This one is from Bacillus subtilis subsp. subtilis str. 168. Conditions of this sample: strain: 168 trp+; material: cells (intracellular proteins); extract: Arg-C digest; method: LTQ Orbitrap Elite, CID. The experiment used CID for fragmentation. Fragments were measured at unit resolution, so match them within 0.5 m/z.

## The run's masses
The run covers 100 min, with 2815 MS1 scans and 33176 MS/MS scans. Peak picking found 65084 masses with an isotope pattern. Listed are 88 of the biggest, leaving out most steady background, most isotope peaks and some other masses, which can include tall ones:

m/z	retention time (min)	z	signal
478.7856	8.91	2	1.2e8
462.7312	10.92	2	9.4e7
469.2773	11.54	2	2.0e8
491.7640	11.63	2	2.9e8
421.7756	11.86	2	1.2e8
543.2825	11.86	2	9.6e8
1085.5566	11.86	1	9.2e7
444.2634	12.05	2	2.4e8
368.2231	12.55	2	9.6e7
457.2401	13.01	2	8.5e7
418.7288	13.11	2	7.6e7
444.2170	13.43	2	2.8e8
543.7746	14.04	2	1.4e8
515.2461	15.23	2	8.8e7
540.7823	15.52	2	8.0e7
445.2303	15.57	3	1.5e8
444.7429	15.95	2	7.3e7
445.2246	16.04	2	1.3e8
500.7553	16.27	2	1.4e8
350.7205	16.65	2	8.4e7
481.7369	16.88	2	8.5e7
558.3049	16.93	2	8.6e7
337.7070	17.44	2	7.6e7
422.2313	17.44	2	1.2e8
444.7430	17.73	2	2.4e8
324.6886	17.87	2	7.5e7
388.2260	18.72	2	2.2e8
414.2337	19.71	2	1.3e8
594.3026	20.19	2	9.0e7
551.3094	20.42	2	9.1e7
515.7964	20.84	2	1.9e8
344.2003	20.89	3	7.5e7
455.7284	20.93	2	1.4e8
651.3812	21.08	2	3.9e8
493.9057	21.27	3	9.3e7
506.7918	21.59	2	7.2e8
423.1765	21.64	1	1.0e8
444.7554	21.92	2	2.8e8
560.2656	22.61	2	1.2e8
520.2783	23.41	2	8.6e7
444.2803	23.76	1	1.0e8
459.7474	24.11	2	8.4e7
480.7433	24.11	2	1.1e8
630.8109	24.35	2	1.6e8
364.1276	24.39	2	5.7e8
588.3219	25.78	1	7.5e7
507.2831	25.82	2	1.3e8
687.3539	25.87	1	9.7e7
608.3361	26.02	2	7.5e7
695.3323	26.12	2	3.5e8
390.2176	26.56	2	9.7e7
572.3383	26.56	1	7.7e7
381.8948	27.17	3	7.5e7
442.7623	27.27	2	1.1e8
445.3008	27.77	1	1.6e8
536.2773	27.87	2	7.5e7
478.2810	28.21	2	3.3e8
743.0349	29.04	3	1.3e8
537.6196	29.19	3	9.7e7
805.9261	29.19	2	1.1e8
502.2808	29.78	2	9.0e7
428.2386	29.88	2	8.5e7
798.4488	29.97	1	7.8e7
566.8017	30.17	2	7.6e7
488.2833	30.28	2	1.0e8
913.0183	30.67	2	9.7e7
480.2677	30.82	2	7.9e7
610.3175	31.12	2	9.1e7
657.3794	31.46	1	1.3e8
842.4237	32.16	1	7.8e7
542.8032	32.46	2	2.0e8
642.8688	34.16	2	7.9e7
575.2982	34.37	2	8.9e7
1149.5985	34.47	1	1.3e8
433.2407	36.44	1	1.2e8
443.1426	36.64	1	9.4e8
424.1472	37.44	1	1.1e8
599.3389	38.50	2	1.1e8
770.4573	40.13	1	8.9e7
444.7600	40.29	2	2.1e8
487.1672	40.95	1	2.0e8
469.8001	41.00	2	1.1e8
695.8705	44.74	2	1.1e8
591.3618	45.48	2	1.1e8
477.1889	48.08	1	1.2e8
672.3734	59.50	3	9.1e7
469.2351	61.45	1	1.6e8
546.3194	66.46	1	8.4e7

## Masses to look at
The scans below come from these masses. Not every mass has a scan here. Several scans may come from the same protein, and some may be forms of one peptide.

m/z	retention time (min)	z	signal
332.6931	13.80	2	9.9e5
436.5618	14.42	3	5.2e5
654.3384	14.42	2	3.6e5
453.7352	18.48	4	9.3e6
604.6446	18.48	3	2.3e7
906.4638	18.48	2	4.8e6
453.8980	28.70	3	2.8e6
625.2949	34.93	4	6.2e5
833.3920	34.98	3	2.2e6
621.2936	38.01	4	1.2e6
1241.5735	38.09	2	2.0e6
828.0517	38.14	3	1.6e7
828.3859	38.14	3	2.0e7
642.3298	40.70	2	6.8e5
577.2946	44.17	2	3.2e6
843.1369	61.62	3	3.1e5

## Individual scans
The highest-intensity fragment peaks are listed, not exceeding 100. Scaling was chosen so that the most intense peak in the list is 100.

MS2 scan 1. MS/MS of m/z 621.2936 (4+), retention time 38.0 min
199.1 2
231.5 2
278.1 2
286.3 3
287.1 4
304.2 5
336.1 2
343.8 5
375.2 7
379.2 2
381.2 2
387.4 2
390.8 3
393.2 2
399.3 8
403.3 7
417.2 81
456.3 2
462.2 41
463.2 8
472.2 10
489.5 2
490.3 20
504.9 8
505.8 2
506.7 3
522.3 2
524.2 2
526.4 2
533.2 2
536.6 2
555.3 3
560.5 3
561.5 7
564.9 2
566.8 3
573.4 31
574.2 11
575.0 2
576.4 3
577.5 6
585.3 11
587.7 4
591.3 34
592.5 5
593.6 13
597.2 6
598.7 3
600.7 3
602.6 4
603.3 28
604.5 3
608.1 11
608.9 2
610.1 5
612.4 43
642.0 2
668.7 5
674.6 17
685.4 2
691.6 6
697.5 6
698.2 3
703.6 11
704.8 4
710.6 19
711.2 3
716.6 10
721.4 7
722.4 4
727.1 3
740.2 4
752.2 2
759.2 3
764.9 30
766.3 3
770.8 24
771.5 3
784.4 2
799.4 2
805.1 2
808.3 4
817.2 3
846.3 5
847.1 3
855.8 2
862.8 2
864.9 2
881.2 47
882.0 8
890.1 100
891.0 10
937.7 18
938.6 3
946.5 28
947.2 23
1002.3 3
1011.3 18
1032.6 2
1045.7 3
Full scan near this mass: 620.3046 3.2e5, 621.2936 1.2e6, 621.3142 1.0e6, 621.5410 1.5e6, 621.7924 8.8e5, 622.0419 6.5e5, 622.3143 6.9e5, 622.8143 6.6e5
Fragment ions: 304.2 is y2 +ER; 462.2 is y4 +SA; 591.3 is y5 +E; 472.2 is y13^3; 770.8 is y21^3; 336.1 is b3 +GDY; 393.2 is b4 +G; 524.2 is b5 +M; 890.1 is b17^2; 946.5 is b18^2 +L; 1011.3 is b19^2 +E; 674.6 is b19^3; 703.6 is b20^3 +S; 585.3 is y11-18^2; 881.2 is b17-18^2; 937.7 is b18-18^2; 716.6 is y20^3 or b13^2; 463.2 is y4 M+1; 592.5 is y5 M+1
Plausible peptides: {"GDYGMFVGKNIIHGSDSLESAER": "99%"}
From: Nucleoside diphosphate kinase (ndk, P31103)

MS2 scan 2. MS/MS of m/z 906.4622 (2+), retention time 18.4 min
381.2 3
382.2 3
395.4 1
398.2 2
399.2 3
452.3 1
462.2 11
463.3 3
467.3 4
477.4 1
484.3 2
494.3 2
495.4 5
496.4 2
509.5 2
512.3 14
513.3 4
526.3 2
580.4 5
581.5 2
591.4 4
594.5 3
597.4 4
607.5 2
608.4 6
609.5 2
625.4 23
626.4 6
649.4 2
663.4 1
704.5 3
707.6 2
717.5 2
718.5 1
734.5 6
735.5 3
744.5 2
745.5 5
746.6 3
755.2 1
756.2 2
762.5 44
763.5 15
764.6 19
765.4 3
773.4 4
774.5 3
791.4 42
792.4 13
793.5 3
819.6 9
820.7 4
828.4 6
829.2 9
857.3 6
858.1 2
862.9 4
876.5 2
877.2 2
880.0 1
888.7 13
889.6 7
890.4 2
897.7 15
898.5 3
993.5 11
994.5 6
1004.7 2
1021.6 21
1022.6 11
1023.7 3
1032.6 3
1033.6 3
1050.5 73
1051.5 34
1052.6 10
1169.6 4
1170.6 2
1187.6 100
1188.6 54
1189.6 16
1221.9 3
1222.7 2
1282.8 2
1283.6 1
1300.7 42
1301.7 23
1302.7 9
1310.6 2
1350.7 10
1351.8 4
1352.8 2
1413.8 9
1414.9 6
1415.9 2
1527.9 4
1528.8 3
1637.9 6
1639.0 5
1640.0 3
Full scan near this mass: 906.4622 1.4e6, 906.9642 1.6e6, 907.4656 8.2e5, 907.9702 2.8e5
Fragment ions: 462.2 is y4; 591.4 is y5 +E; 704.5 is y6 +L; 791.4 is y7 +S; 993.5 is y9 +SD; 1050.5 is y10 +G; 1187.6 is y11 +H; 594.5 is y11^2; 1300.7 is y12 +I; 1413.8 is y13 +I; 1527.9 is y14 +N; 764.6 is y14^2; 828.4 is y15^2 +K; 399.2 is b4; 512.3 is b5 +I; 625.4 is b6 +I; 762.5 is b7 +H; 1021.6 is b10 +GSD; 1350.7 is b13 +SLE; 773.4 is y7-18; 1032.6 is y10-18; 1169.6 is y11-18; 381.2 is b4-18; 382.2 is b4-17; 494.3 is b5-18; 495.4 is b5-17; 607.5 is b6-18; 608.4 is b6-17; 744.5 is b7-18; 745.5 is b7-17; 888.7 is b9-18; 484.3 is a5; 597.4 is a6; 734.5 is a7; 819.6 is b8 or b16^2; 897.7 is precursor-18^2; 463.3 is y4 M+1; 496.4 is b5-17 M+1; 513.3 is b5 M+1; 609.5 is b6-17 M+1; 626.4 is b6 M+1; 763.5 is b7 M+1; 792.4 is y7 M+1; 994.5 is y9 M+1; 1022.6 is b10 M+1; 1051.5 is y10 M+1; 1188.6 is y11 M+1; 1301.7 is y12 M+1; 1351.8 is b13 M+1; 1414.9 is y13 M+1; 1528.8 is y14 M+1
Plausible peptides: {"VGKNIIHGSDSLESAER": "99%"}
From: Nucleoside diphosphate kinase (ndk, P31103)

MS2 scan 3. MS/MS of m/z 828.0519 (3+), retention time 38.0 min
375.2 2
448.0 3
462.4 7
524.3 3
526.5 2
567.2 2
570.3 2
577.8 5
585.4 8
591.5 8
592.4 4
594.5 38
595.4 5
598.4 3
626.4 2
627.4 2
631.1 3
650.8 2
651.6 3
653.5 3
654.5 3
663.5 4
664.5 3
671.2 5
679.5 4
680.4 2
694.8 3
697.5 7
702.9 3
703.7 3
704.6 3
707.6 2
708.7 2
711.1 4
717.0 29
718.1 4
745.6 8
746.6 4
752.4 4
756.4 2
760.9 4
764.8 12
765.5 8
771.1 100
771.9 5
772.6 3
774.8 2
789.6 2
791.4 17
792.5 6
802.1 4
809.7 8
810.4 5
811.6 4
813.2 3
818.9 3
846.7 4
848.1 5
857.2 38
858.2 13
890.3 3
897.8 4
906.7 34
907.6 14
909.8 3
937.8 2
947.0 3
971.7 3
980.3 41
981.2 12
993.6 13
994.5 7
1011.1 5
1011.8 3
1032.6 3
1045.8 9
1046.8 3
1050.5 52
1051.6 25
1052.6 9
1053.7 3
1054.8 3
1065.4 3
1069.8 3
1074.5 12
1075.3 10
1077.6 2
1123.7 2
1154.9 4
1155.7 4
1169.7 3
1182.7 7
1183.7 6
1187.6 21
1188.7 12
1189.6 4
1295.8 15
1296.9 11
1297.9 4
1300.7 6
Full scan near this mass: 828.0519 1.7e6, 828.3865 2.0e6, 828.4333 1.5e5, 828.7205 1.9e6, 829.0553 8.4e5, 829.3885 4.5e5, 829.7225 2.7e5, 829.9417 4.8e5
The same neutral mass as scan 1, in a different charge state and at about the same time. Shared peaks include scan 1's b5, y4, y5 and y21^3.
Fragment ions: 462.4 is y4; 591.5 is y5 +E; 704.6 is y6 +L; 791.4 is y7 +S; 993.6 is y9 +SD; 1050.5 is y10 +G; 1187.6 is y11 +H; 594.5 is y11^2; 1300.7 is y12 +I; 764.8 is y14^2 +NI; 857.2 is y16^2 +GK; 980.3 is y18^2 +FV; 1074.5 is y20^2 +GM; 771.1 is y21^3 +Y; 524.3 is b5; 1182.7 is b11; 1295.8 is b12 +I; 717.0 is b13^2 +H; 745.6 is b14^2 +G; 906.7 is y8 or y17^2; 1045.8 is y19^2 or b20-18^2; 592.4 is y5 M+1; 792.5 is y7 M+1; 994.5 is y9 M+1; 1183.7 is b11 M+1; 1188.7 is y11 M+1; 1296.9 is b12 M+1
Plausible peptides: {"GDYGMFVGKNIIHGSDSLESAER": "99%"}
From: Nucleoside diphosphate kinase (ndk, P31103)

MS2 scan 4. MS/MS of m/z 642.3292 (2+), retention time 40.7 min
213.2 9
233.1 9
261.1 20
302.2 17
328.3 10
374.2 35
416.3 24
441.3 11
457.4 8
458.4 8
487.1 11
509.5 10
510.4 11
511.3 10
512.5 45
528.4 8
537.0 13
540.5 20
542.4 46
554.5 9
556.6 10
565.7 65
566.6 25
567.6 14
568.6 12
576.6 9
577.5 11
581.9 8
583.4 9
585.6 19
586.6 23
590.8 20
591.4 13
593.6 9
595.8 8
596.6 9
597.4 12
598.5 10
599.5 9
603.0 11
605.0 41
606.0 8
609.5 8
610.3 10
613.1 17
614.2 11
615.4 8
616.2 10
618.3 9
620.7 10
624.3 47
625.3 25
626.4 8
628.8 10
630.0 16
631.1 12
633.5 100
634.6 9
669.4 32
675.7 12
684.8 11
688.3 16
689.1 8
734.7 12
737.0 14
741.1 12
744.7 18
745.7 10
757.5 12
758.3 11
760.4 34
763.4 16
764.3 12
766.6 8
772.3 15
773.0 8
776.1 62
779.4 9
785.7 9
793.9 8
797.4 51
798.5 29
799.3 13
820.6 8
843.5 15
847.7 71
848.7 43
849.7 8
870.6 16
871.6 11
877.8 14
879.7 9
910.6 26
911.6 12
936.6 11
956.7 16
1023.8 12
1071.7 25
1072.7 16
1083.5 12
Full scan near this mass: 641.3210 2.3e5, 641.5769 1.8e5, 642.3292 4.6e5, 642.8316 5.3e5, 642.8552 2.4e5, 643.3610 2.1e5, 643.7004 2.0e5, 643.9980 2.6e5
Fragment ions: 213.2 is y2 +HG; 328.3 is y3 +D; 441.3 is y4 +I; 540.5 is y5 +V; 669.4 is y6 +E; 797.4 is y7 +K; 910.6 is y8 +L; 1023.8 is y9 +L; 512.5 is y9^2; 261.1 is b2 +ME; 374.2 is b3 +L; 843.5 is b7; 956.7 is b8 +I; 1071.7 is b9 +D; 605.0 is b10^2 +H; 597.4 is b5-18; 233.1 is a2; 633.5 is precursor-18^2; 798.5 is y7 M+1; 911.6 is y8 M+1; 1072.7 is b9 M+1
Plausible peptides: {"MELLKEVIDHG": "90%"}
From: tRNA (adenine(22)-N(1))-methyltransferase (trmK, P54471)

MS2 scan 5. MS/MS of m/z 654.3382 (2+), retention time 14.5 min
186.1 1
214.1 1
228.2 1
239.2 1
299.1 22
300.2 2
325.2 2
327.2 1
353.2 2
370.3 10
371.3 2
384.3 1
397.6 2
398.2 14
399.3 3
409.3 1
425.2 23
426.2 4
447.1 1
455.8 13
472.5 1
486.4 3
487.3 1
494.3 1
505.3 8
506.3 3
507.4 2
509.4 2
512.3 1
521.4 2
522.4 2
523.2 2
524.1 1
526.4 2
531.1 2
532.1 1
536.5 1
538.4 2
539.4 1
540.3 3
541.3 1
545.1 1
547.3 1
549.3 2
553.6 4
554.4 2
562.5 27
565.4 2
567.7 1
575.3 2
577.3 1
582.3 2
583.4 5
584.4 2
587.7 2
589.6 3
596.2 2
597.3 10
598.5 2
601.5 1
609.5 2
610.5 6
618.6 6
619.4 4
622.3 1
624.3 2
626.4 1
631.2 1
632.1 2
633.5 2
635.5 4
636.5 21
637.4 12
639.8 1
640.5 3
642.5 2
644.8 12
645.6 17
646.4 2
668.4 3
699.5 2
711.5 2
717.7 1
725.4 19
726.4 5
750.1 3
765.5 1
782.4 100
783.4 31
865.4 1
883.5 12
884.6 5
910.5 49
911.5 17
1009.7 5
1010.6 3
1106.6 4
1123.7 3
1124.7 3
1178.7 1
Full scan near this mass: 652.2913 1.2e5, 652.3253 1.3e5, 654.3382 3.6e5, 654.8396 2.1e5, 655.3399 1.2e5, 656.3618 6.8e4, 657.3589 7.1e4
Fragment ions: 425.2 is y3 +YSR; 540.3 is y4 +D; 597.3 is y5 +G; 668.4 is y6 +A; 725.4 is y7 +G; 782.4 is y8 +G; 910.5 is y9 +K; 455.8 is y9^2; 1009.7 is y10 +V; 505.3 is y10^2; 1123.7 is y11 +N; 562.5 is y11^2; 299.1 is b3 +AIN; 398.2 is b4 +V; 583.4 is b6 +KG; 640.5 is b7 +G; 883.5 is b10 +AGD; 1106.6 is y11-17; 509.4 is b5-17; 565.4 is b6-18; 370.3 is a4; 645.6 is precursor-18^2; 399.3 is b4 M+1; 426.2 is y3 M+1; 584.4 is b6 M+1; 598.5 is y5 M+1; 726.4 is y7 M+1; 783.4 is y8 M+1; 884.6 is b10 M+1; 911.5 is y9 M+1; 1010.6 is y10 M+1
Plausible peptides: {"AINVKGGAGDYSR": "99%"}
From: Aspartate--tRNA(Asp/Asn) ligase (aspS, O32038)

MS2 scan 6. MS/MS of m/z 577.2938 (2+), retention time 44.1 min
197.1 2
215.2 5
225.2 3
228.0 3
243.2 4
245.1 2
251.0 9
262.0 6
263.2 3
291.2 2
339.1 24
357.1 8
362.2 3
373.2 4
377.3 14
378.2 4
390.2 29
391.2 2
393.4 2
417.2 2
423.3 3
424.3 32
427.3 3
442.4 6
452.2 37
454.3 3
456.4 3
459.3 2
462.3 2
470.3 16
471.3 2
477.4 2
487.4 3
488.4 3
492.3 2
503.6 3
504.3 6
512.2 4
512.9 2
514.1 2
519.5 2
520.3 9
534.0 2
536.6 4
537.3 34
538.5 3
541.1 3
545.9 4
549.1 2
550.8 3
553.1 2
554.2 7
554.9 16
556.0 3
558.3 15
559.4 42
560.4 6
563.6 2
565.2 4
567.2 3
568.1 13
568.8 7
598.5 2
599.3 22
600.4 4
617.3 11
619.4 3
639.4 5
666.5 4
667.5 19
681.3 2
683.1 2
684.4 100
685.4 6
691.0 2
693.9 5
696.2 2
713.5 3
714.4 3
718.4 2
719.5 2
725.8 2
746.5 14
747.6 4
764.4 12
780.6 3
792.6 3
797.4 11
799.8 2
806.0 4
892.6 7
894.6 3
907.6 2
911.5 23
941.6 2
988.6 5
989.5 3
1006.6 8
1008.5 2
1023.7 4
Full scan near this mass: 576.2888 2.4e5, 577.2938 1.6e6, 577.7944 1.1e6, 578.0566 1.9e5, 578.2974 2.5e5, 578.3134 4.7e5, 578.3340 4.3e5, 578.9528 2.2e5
Fragment ions: 390.2 is y3 +KNE; 537.3 is y4 +F; 684.4 is y5 +F; 797.4 is y6 +I; 911.5 is y7 +N; 243.2 is b2 +EI; 357.1 is b3 +N; 470.3 is b4 +I; 617.3 is b5 +F; 764.4 is b6 +F; 245.1 is y2-17; 520.3 is y4-17; 225.2 is b2-18; 339.1 is b3-18; 452.2 is b4-18; 599.3 is b5-18; 746.5 is b6-18; 988.6 is b8-18; 215.2 is a2; 568.1 is precursor-18^2; 391.2 is y3 M+1; 471.3 is b4 M+1; 538.5 is y4 M+1; 600.4 is b5-18 M+1; 685.4 is y5 M+1; 747.6 is b6-18 M+1
Plausible peptides: {"EINIFFKNE": "99%"}
From: Nucleoside diphosphate kinase (ndk, P31103)

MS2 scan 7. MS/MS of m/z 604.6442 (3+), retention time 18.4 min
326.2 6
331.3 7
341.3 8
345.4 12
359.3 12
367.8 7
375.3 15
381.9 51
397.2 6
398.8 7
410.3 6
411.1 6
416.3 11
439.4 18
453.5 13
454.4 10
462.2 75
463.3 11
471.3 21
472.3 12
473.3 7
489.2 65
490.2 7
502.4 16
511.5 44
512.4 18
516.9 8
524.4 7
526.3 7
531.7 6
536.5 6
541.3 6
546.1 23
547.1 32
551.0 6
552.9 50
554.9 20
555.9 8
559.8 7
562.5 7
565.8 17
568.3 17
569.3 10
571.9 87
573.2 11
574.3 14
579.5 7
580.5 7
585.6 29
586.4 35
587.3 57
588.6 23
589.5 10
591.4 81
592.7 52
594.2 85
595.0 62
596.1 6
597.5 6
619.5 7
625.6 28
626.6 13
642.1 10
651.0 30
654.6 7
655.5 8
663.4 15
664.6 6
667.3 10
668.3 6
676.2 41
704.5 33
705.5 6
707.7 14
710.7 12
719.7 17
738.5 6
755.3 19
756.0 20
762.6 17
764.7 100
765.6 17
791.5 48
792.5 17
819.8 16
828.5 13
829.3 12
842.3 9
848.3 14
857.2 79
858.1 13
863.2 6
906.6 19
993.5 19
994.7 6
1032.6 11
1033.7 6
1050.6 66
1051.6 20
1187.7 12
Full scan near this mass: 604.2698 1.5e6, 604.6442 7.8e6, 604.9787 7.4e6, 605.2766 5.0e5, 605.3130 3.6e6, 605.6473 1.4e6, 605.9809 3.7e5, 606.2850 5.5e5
Same neutral mass as scan 2, in a different charge state and at about the same time. Recurring here: scan 2's y6, y7, y9, y10, y11, y11^2, y14^2 and y15^2.
Fragment ions: 375.3 is y3 +AER; 462.2 is y4 +S; 591.4 is y5 +E; 704.5 is y6 +L; 791.5 is y7 +S; 993.5 is y9 +SD; 1050.6 is y10 +G; 1187.7 is y11 +H; 594.2 is y11^2; 651.0 is y12^2 +I; 707.7 is y13^2 +I; 764.7 is y14^2 +N; 828.5 is y15^2 +K; 552.9 is y15^3; 857.2 is y16^2 +G; 571.9 is y16^3; 625.6 is b6; 762.6 is b7 +H; 381.9 is b7^2; 410.3 is b8^2 +G; 906.6 is b9 +S; 511.5 is b10^2 +D; 554.9 is b11^2 +S; 676.2 is b13^2 +LE; 719.7 is b14^2 +S; 502.4 is b10-18^2; 546.1 is b11-18^2; 597.5 is a6; 819.8 is b16^2 or y15-18^2; 463.3 is y4 M+1; 626.6 is b6 M+1; 705.5 is y6 M+1; 792.5 is y7 M+1; 994.7 is y9 M+1; 1051.6 is y10 M+1
Plausible peptides: {"VGKNIIHGSDSLESAER": "99%"}
From: Nucleoside diphosphate kinase (ndk, P31103)

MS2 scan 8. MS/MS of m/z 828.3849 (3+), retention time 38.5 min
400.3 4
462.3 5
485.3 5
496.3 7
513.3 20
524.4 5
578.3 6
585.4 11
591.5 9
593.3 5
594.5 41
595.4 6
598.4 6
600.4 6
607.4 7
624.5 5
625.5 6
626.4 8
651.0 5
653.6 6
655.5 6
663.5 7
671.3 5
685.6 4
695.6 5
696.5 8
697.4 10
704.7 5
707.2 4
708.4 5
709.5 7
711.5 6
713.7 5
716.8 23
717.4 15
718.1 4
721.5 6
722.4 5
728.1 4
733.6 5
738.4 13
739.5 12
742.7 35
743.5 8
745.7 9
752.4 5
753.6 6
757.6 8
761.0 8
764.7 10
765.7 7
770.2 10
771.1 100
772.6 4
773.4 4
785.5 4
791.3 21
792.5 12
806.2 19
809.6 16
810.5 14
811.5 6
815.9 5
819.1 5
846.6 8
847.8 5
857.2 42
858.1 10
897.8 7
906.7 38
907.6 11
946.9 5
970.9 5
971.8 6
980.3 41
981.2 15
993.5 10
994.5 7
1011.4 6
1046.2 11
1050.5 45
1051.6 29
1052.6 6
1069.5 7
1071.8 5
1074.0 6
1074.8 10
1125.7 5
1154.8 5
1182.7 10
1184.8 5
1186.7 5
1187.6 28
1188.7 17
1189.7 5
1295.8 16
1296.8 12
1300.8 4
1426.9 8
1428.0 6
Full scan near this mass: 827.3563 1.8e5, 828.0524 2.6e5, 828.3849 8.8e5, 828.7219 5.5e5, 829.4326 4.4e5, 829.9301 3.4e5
Relative to scan 1, the neutral mass is about 0.99 Da heavier. The peaks in common include that scan's b5, y4, y5 and y21^3.
Fragment ions: 462.3 is y4; 591.5 is y5 +E; 791.3 is y7 +SL; 906.7 is y8 +D; 993.5 is y9 +S; 1050.5 is y10 +G; 1187.6 is y11 +H; 594.5 is y11^2; 1300.8 is y12 +I; 651.0 is y12^2; 857.2 is y16^2; 980.3 is y18^2 +FV; 1074.8 is y20^2 +GM; 771.1 is y21^3 +Y; 524.4 is b5; 671.3 is b6 +F; 770.2 is b7 +V; 717.4 is b13^2; 585.4 is y11-18^2; 752.4 is b7-18; 809.6 is y22^3 or b8-18; 1046.2 is y19^2 or b20-18^2; 792.5 is y7 M+1; 907.6 is y8 M+1; 994.5 is y9 M+1; 1051.6 is y10 M+1; 1188.7 is y11 M+1
Plausible peptides: {"GDYGMFVGKN(+0.98)IIHGSDSLESAER": "55%", "GDYGMFVGKNIIHGSDSLESAER with an M+1 precursor": "15%"}
Deamidation and a 13C precursor both add about 1 Da.
From: Nucleoside diphosphate kinase (ndk, P31103), if the peptide is right

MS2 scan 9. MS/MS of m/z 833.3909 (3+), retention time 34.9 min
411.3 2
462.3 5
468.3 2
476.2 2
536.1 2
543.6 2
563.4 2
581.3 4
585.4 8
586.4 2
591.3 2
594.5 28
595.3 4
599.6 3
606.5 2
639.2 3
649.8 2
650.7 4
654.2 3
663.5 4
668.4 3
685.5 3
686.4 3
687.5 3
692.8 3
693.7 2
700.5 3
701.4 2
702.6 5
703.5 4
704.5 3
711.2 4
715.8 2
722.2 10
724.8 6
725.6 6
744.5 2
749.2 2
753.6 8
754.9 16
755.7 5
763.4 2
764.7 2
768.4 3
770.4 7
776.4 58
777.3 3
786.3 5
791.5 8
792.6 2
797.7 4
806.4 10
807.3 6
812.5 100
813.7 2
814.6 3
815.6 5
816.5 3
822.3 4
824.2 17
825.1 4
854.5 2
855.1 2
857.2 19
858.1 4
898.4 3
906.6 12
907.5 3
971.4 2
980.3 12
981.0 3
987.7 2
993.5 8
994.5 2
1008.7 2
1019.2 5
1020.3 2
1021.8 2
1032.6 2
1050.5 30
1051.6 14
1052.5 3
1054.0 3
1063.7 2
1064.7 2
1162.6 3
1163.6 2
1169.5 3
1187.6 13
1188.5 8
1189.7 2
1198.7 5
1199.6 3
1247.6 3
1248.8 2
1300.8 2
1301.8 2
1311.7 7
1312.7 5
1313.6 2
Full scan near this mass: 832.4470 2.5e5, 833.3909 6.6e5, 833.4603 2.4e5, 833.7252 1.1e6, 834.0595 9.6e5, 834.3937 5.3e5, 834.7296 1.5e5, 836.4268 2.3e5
Relative to scan 1, this peptide measures about 16.01 Da heavier. Recurring here: that scan's y4 and y5. Shifted by that mass, divided by the ion's charge: that scan's y21^3 to 776.4.
Fragment ions: 462.3 is y4; 591.3 is y5 +E; 791.5 is y7 +SL; 993.5 is y9 +SD; 1050.5 is y10 +G; 1187.6 is y11 +H; 594.5 is y11^2; 857.2 is y16^2; 906.6 is y17^2 +V; 980.3 is y18^2 +F; 776.4 is y21^3 +YGM(+15.99); 786.3 is b7; 971.4 is b9 +GK; 1198.7 is b11 +NI; 1311.7 is b12 +I; 854.5 is b16^2; 792.6 is y7 M+1; 994.5 is y9 M+1; 1051.6 is y10 M+1; 1188.5 is y11 M+1; 1199.6 is b11 M+1; 1312.7 is b12 M+1
Plausible peptides: {"GDYGM(+15.99)FVGKNIIHGSDSLESAER": "99%"}
From: Nucleoside diphosphate kinase (ndk, P31103)

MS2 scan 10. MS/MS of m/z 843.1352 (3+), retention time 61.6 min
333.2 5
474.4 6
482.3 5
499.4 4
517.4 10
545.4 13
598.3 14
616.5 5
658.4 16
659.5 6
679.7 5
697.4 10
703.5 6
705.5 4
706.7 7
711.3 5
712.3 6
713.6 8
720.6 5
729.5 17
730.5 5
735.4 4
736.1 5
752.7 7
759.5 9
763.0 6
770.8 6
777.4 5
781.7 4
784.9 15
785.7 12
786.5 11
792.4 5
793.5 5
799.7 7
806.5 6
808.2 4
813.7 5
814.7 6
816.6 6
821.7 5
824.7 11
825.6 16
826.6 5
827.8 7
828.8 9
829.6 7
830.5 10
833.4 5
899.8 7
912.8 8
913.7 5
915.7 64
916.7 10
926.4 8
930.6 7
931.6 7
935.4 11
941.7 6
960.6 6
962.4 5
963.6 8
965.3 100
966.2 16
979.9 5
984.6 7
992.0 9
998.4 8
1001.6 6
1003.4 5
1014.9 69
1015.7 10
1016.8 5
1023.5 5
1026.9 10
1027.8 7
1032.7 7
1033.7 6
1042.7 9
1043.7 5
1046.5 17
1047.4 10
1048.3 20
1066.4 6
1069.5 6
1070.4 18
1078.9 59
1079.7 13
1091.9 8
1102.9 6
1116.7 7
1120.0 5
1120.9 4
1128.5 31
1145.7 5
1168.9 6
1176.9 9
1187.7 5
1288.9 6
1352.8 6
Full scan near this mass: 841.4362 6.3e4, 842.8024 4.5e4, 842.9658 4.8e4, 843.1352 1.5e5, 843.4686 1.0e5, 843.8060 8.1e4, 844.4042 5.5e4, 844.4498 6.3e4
Fragment ions: 474.4 is y4; 545.4 is y5 +A; 658.4 is y6 +I; 729.5 is y7 +A; 1042.7 is y10 +EAL; 784.9 is y15^2; 915.7 is y17^2 +FN(+0.98); 965.3 is y18^2 +V; 1014.9 is y19^2 +V; 1078.9 is y20^2 +Q; 1128.5 is y21^2 +V; 499.4 is b5; 598.3 is b6 +V; 697.4 is b7 +V; 935.4 is b18^2; 992.0 is b19^2 +I; 825.6 is y8-17; 482.3 is b5-17; 659.5 is y6 M+1; 730.5 is y7 M+1; 1043.7 is y10 M+1
Plausible peptides: {"TGIVQVVFN(+0.98)PDVSKEALAIAEGIR": "70%", "TGIVQVVFNPDVSKEALAIAEGIR with an M+1 precursor": "15%"}
Deamidation and a 13C precursor both add about 1 Da.
From: Aspartate--tRNA(Asp/Asn) ligase (aspS, O32038)

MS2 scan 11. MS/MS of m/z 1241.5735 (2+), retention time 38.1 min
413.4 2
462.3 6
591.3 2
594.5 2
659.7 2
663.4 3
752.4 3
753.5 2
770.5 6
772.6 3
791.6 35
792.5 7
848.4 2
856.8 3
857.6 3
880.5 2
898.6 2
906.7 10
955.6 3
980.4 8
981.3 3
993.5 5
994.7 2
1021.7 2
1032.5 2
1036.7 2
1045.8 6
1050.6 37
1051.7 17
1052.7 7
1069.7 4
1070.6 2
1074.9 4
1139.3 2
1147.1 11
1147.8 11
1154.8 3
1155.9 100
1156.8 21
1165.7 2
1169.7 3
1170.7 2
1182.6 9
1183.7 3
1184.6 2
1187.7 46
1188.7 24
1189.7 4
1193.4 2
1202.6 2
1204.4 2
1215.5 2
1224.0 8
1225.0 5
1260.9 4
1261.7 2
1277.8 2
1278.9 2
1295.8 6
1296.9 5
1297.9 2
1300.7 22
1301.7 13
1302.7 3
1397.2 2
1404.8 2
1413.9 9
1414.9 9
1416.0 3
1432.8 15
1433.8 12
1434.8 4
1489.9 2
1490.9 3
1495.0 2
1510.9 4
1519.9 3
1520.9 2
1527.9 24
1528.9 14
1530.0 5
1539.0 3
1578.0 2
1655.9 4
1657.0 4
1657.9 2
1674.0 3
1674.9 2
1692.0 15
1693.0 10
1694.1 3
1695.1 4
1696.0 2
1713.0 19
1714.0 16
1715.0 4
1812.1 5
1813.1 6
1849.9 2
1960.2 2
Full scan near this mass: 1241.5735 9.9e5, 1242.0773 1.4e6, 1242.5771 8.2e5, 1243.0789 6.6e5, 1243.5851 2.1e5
The same neutral mass as scan 3, in a different charge state and at about the same time. Recurring here: that scan's b11, b12, y4, y7, y9, y10, y11 and y12.
Fragment ions: 462.3 is y4; 791.6 is y7 +SLE; 993.5 is y9 +SD; 1050.6 is y10 +G; 1187.7 is y11 +H; 1300.7 is y12 +I; 1413.9 is y13 +I; 1527.9 is y14 +N; 1655.9 is y15 +K; 1713.0 is y16 +G; 1812.1 is y17 +V; 1155.9 is y21^2; 770.5 is b7; 955.6 is b9 +GK; 1069.7 is b10 +N; 1182.6 is b11 +I; 1295.8 is b12 +I; 1432.8 is b13 +H; 1489.9 is b14 +G; 1692.0 is b16 +SD; 1032.5 is y10-18; 1169.7 is y11-18; 1510.9 is y14-17; 752.4 is b7-18; 1165.7 is b11-17; 1674.0 is b16-18; 906.7 is y17^2 or y8; 792.5 is y7 M+1; 994.7 is y9 M+1; 1051.7 is y10 M+1; 1070.6 is b10 M+1; 1183.7 is b11 M+1; 1188.7 is y11 M+1; 1296.9 is b12 M+1; 1301.7 is y12 M+1; 1414.9 is y13 M+1; 1433.8 is b13 M+1; 1528.9 is y14 M+1; 1657.0 is y15 M+1; 1693.0 is b16 M+1; 1714.0 is y16 M+1; 1813.1 is y17 M+1
Plausible peptides: {"GDYGMFVGKNIIHGSDSLESAER": "99%"}
From: Nucleoside diphosphate kinase (ndk, P31103)

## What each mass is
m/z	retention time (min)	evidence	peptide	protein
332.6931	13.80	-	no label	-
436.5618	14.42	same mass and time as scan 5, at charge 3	AINVKGGAGDYSR	aspS
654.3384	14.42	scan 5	AINVKGGAGDYSR	aspS
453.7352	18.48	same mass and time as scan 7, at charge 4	VGKNIIHGSDSLESAER	ndk
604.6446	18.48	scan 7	VGKNIIHGSDSLESAER	ndk
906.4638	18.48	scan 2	VGKNIIHGSDSLESAER	ndk
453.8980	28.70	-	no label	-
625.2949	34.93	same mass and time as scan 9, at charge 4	GDYGM(+15.99)FVGKNIIHGSDSLESAER	ndk
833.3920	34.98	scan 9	GDYGM(+15.99)FVGKNIIHGSDSLESAER	ndk
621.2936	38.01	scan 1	GDYGMFVGKNIIHGSDSLESAER	ndk
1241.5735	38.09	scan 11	GDYGMFVGKNIIHGSDSLESAER	ndk
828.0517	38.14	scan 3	GDYGMFVGKNIIHGSDSLESAER	ndk
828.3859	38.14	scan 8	GDYGMFVGKN(+0.98)IIHGSDSLESAER (uncertain)	ndk, if the peptide is right
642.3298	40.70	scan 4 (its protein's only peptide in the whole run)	MELLKEVIDHG	trmK (rests on one peptide)
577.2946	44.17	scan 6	EINIFFKNE	ndk
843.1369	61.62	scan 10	TGIVQVVFN(+0.98)PDVSKEALAIAEGIR (uncertain)	aspS

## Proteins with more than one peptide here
- Scans 1, 2, 3, 6, 7, 9 and 11: 3 peptides of Nucleoside diphosphate kinase (ndk, P31103). These scans cover residues 104-135 of its 149 residues. Scan 8 may belong here too.
- Scans 5 and 10: 2 peptides of Aspartate--tRNA(Asp/Asn) ligase (aspS, O32038). These scans cover residues 44-67 and 326-338 of its 592 residues.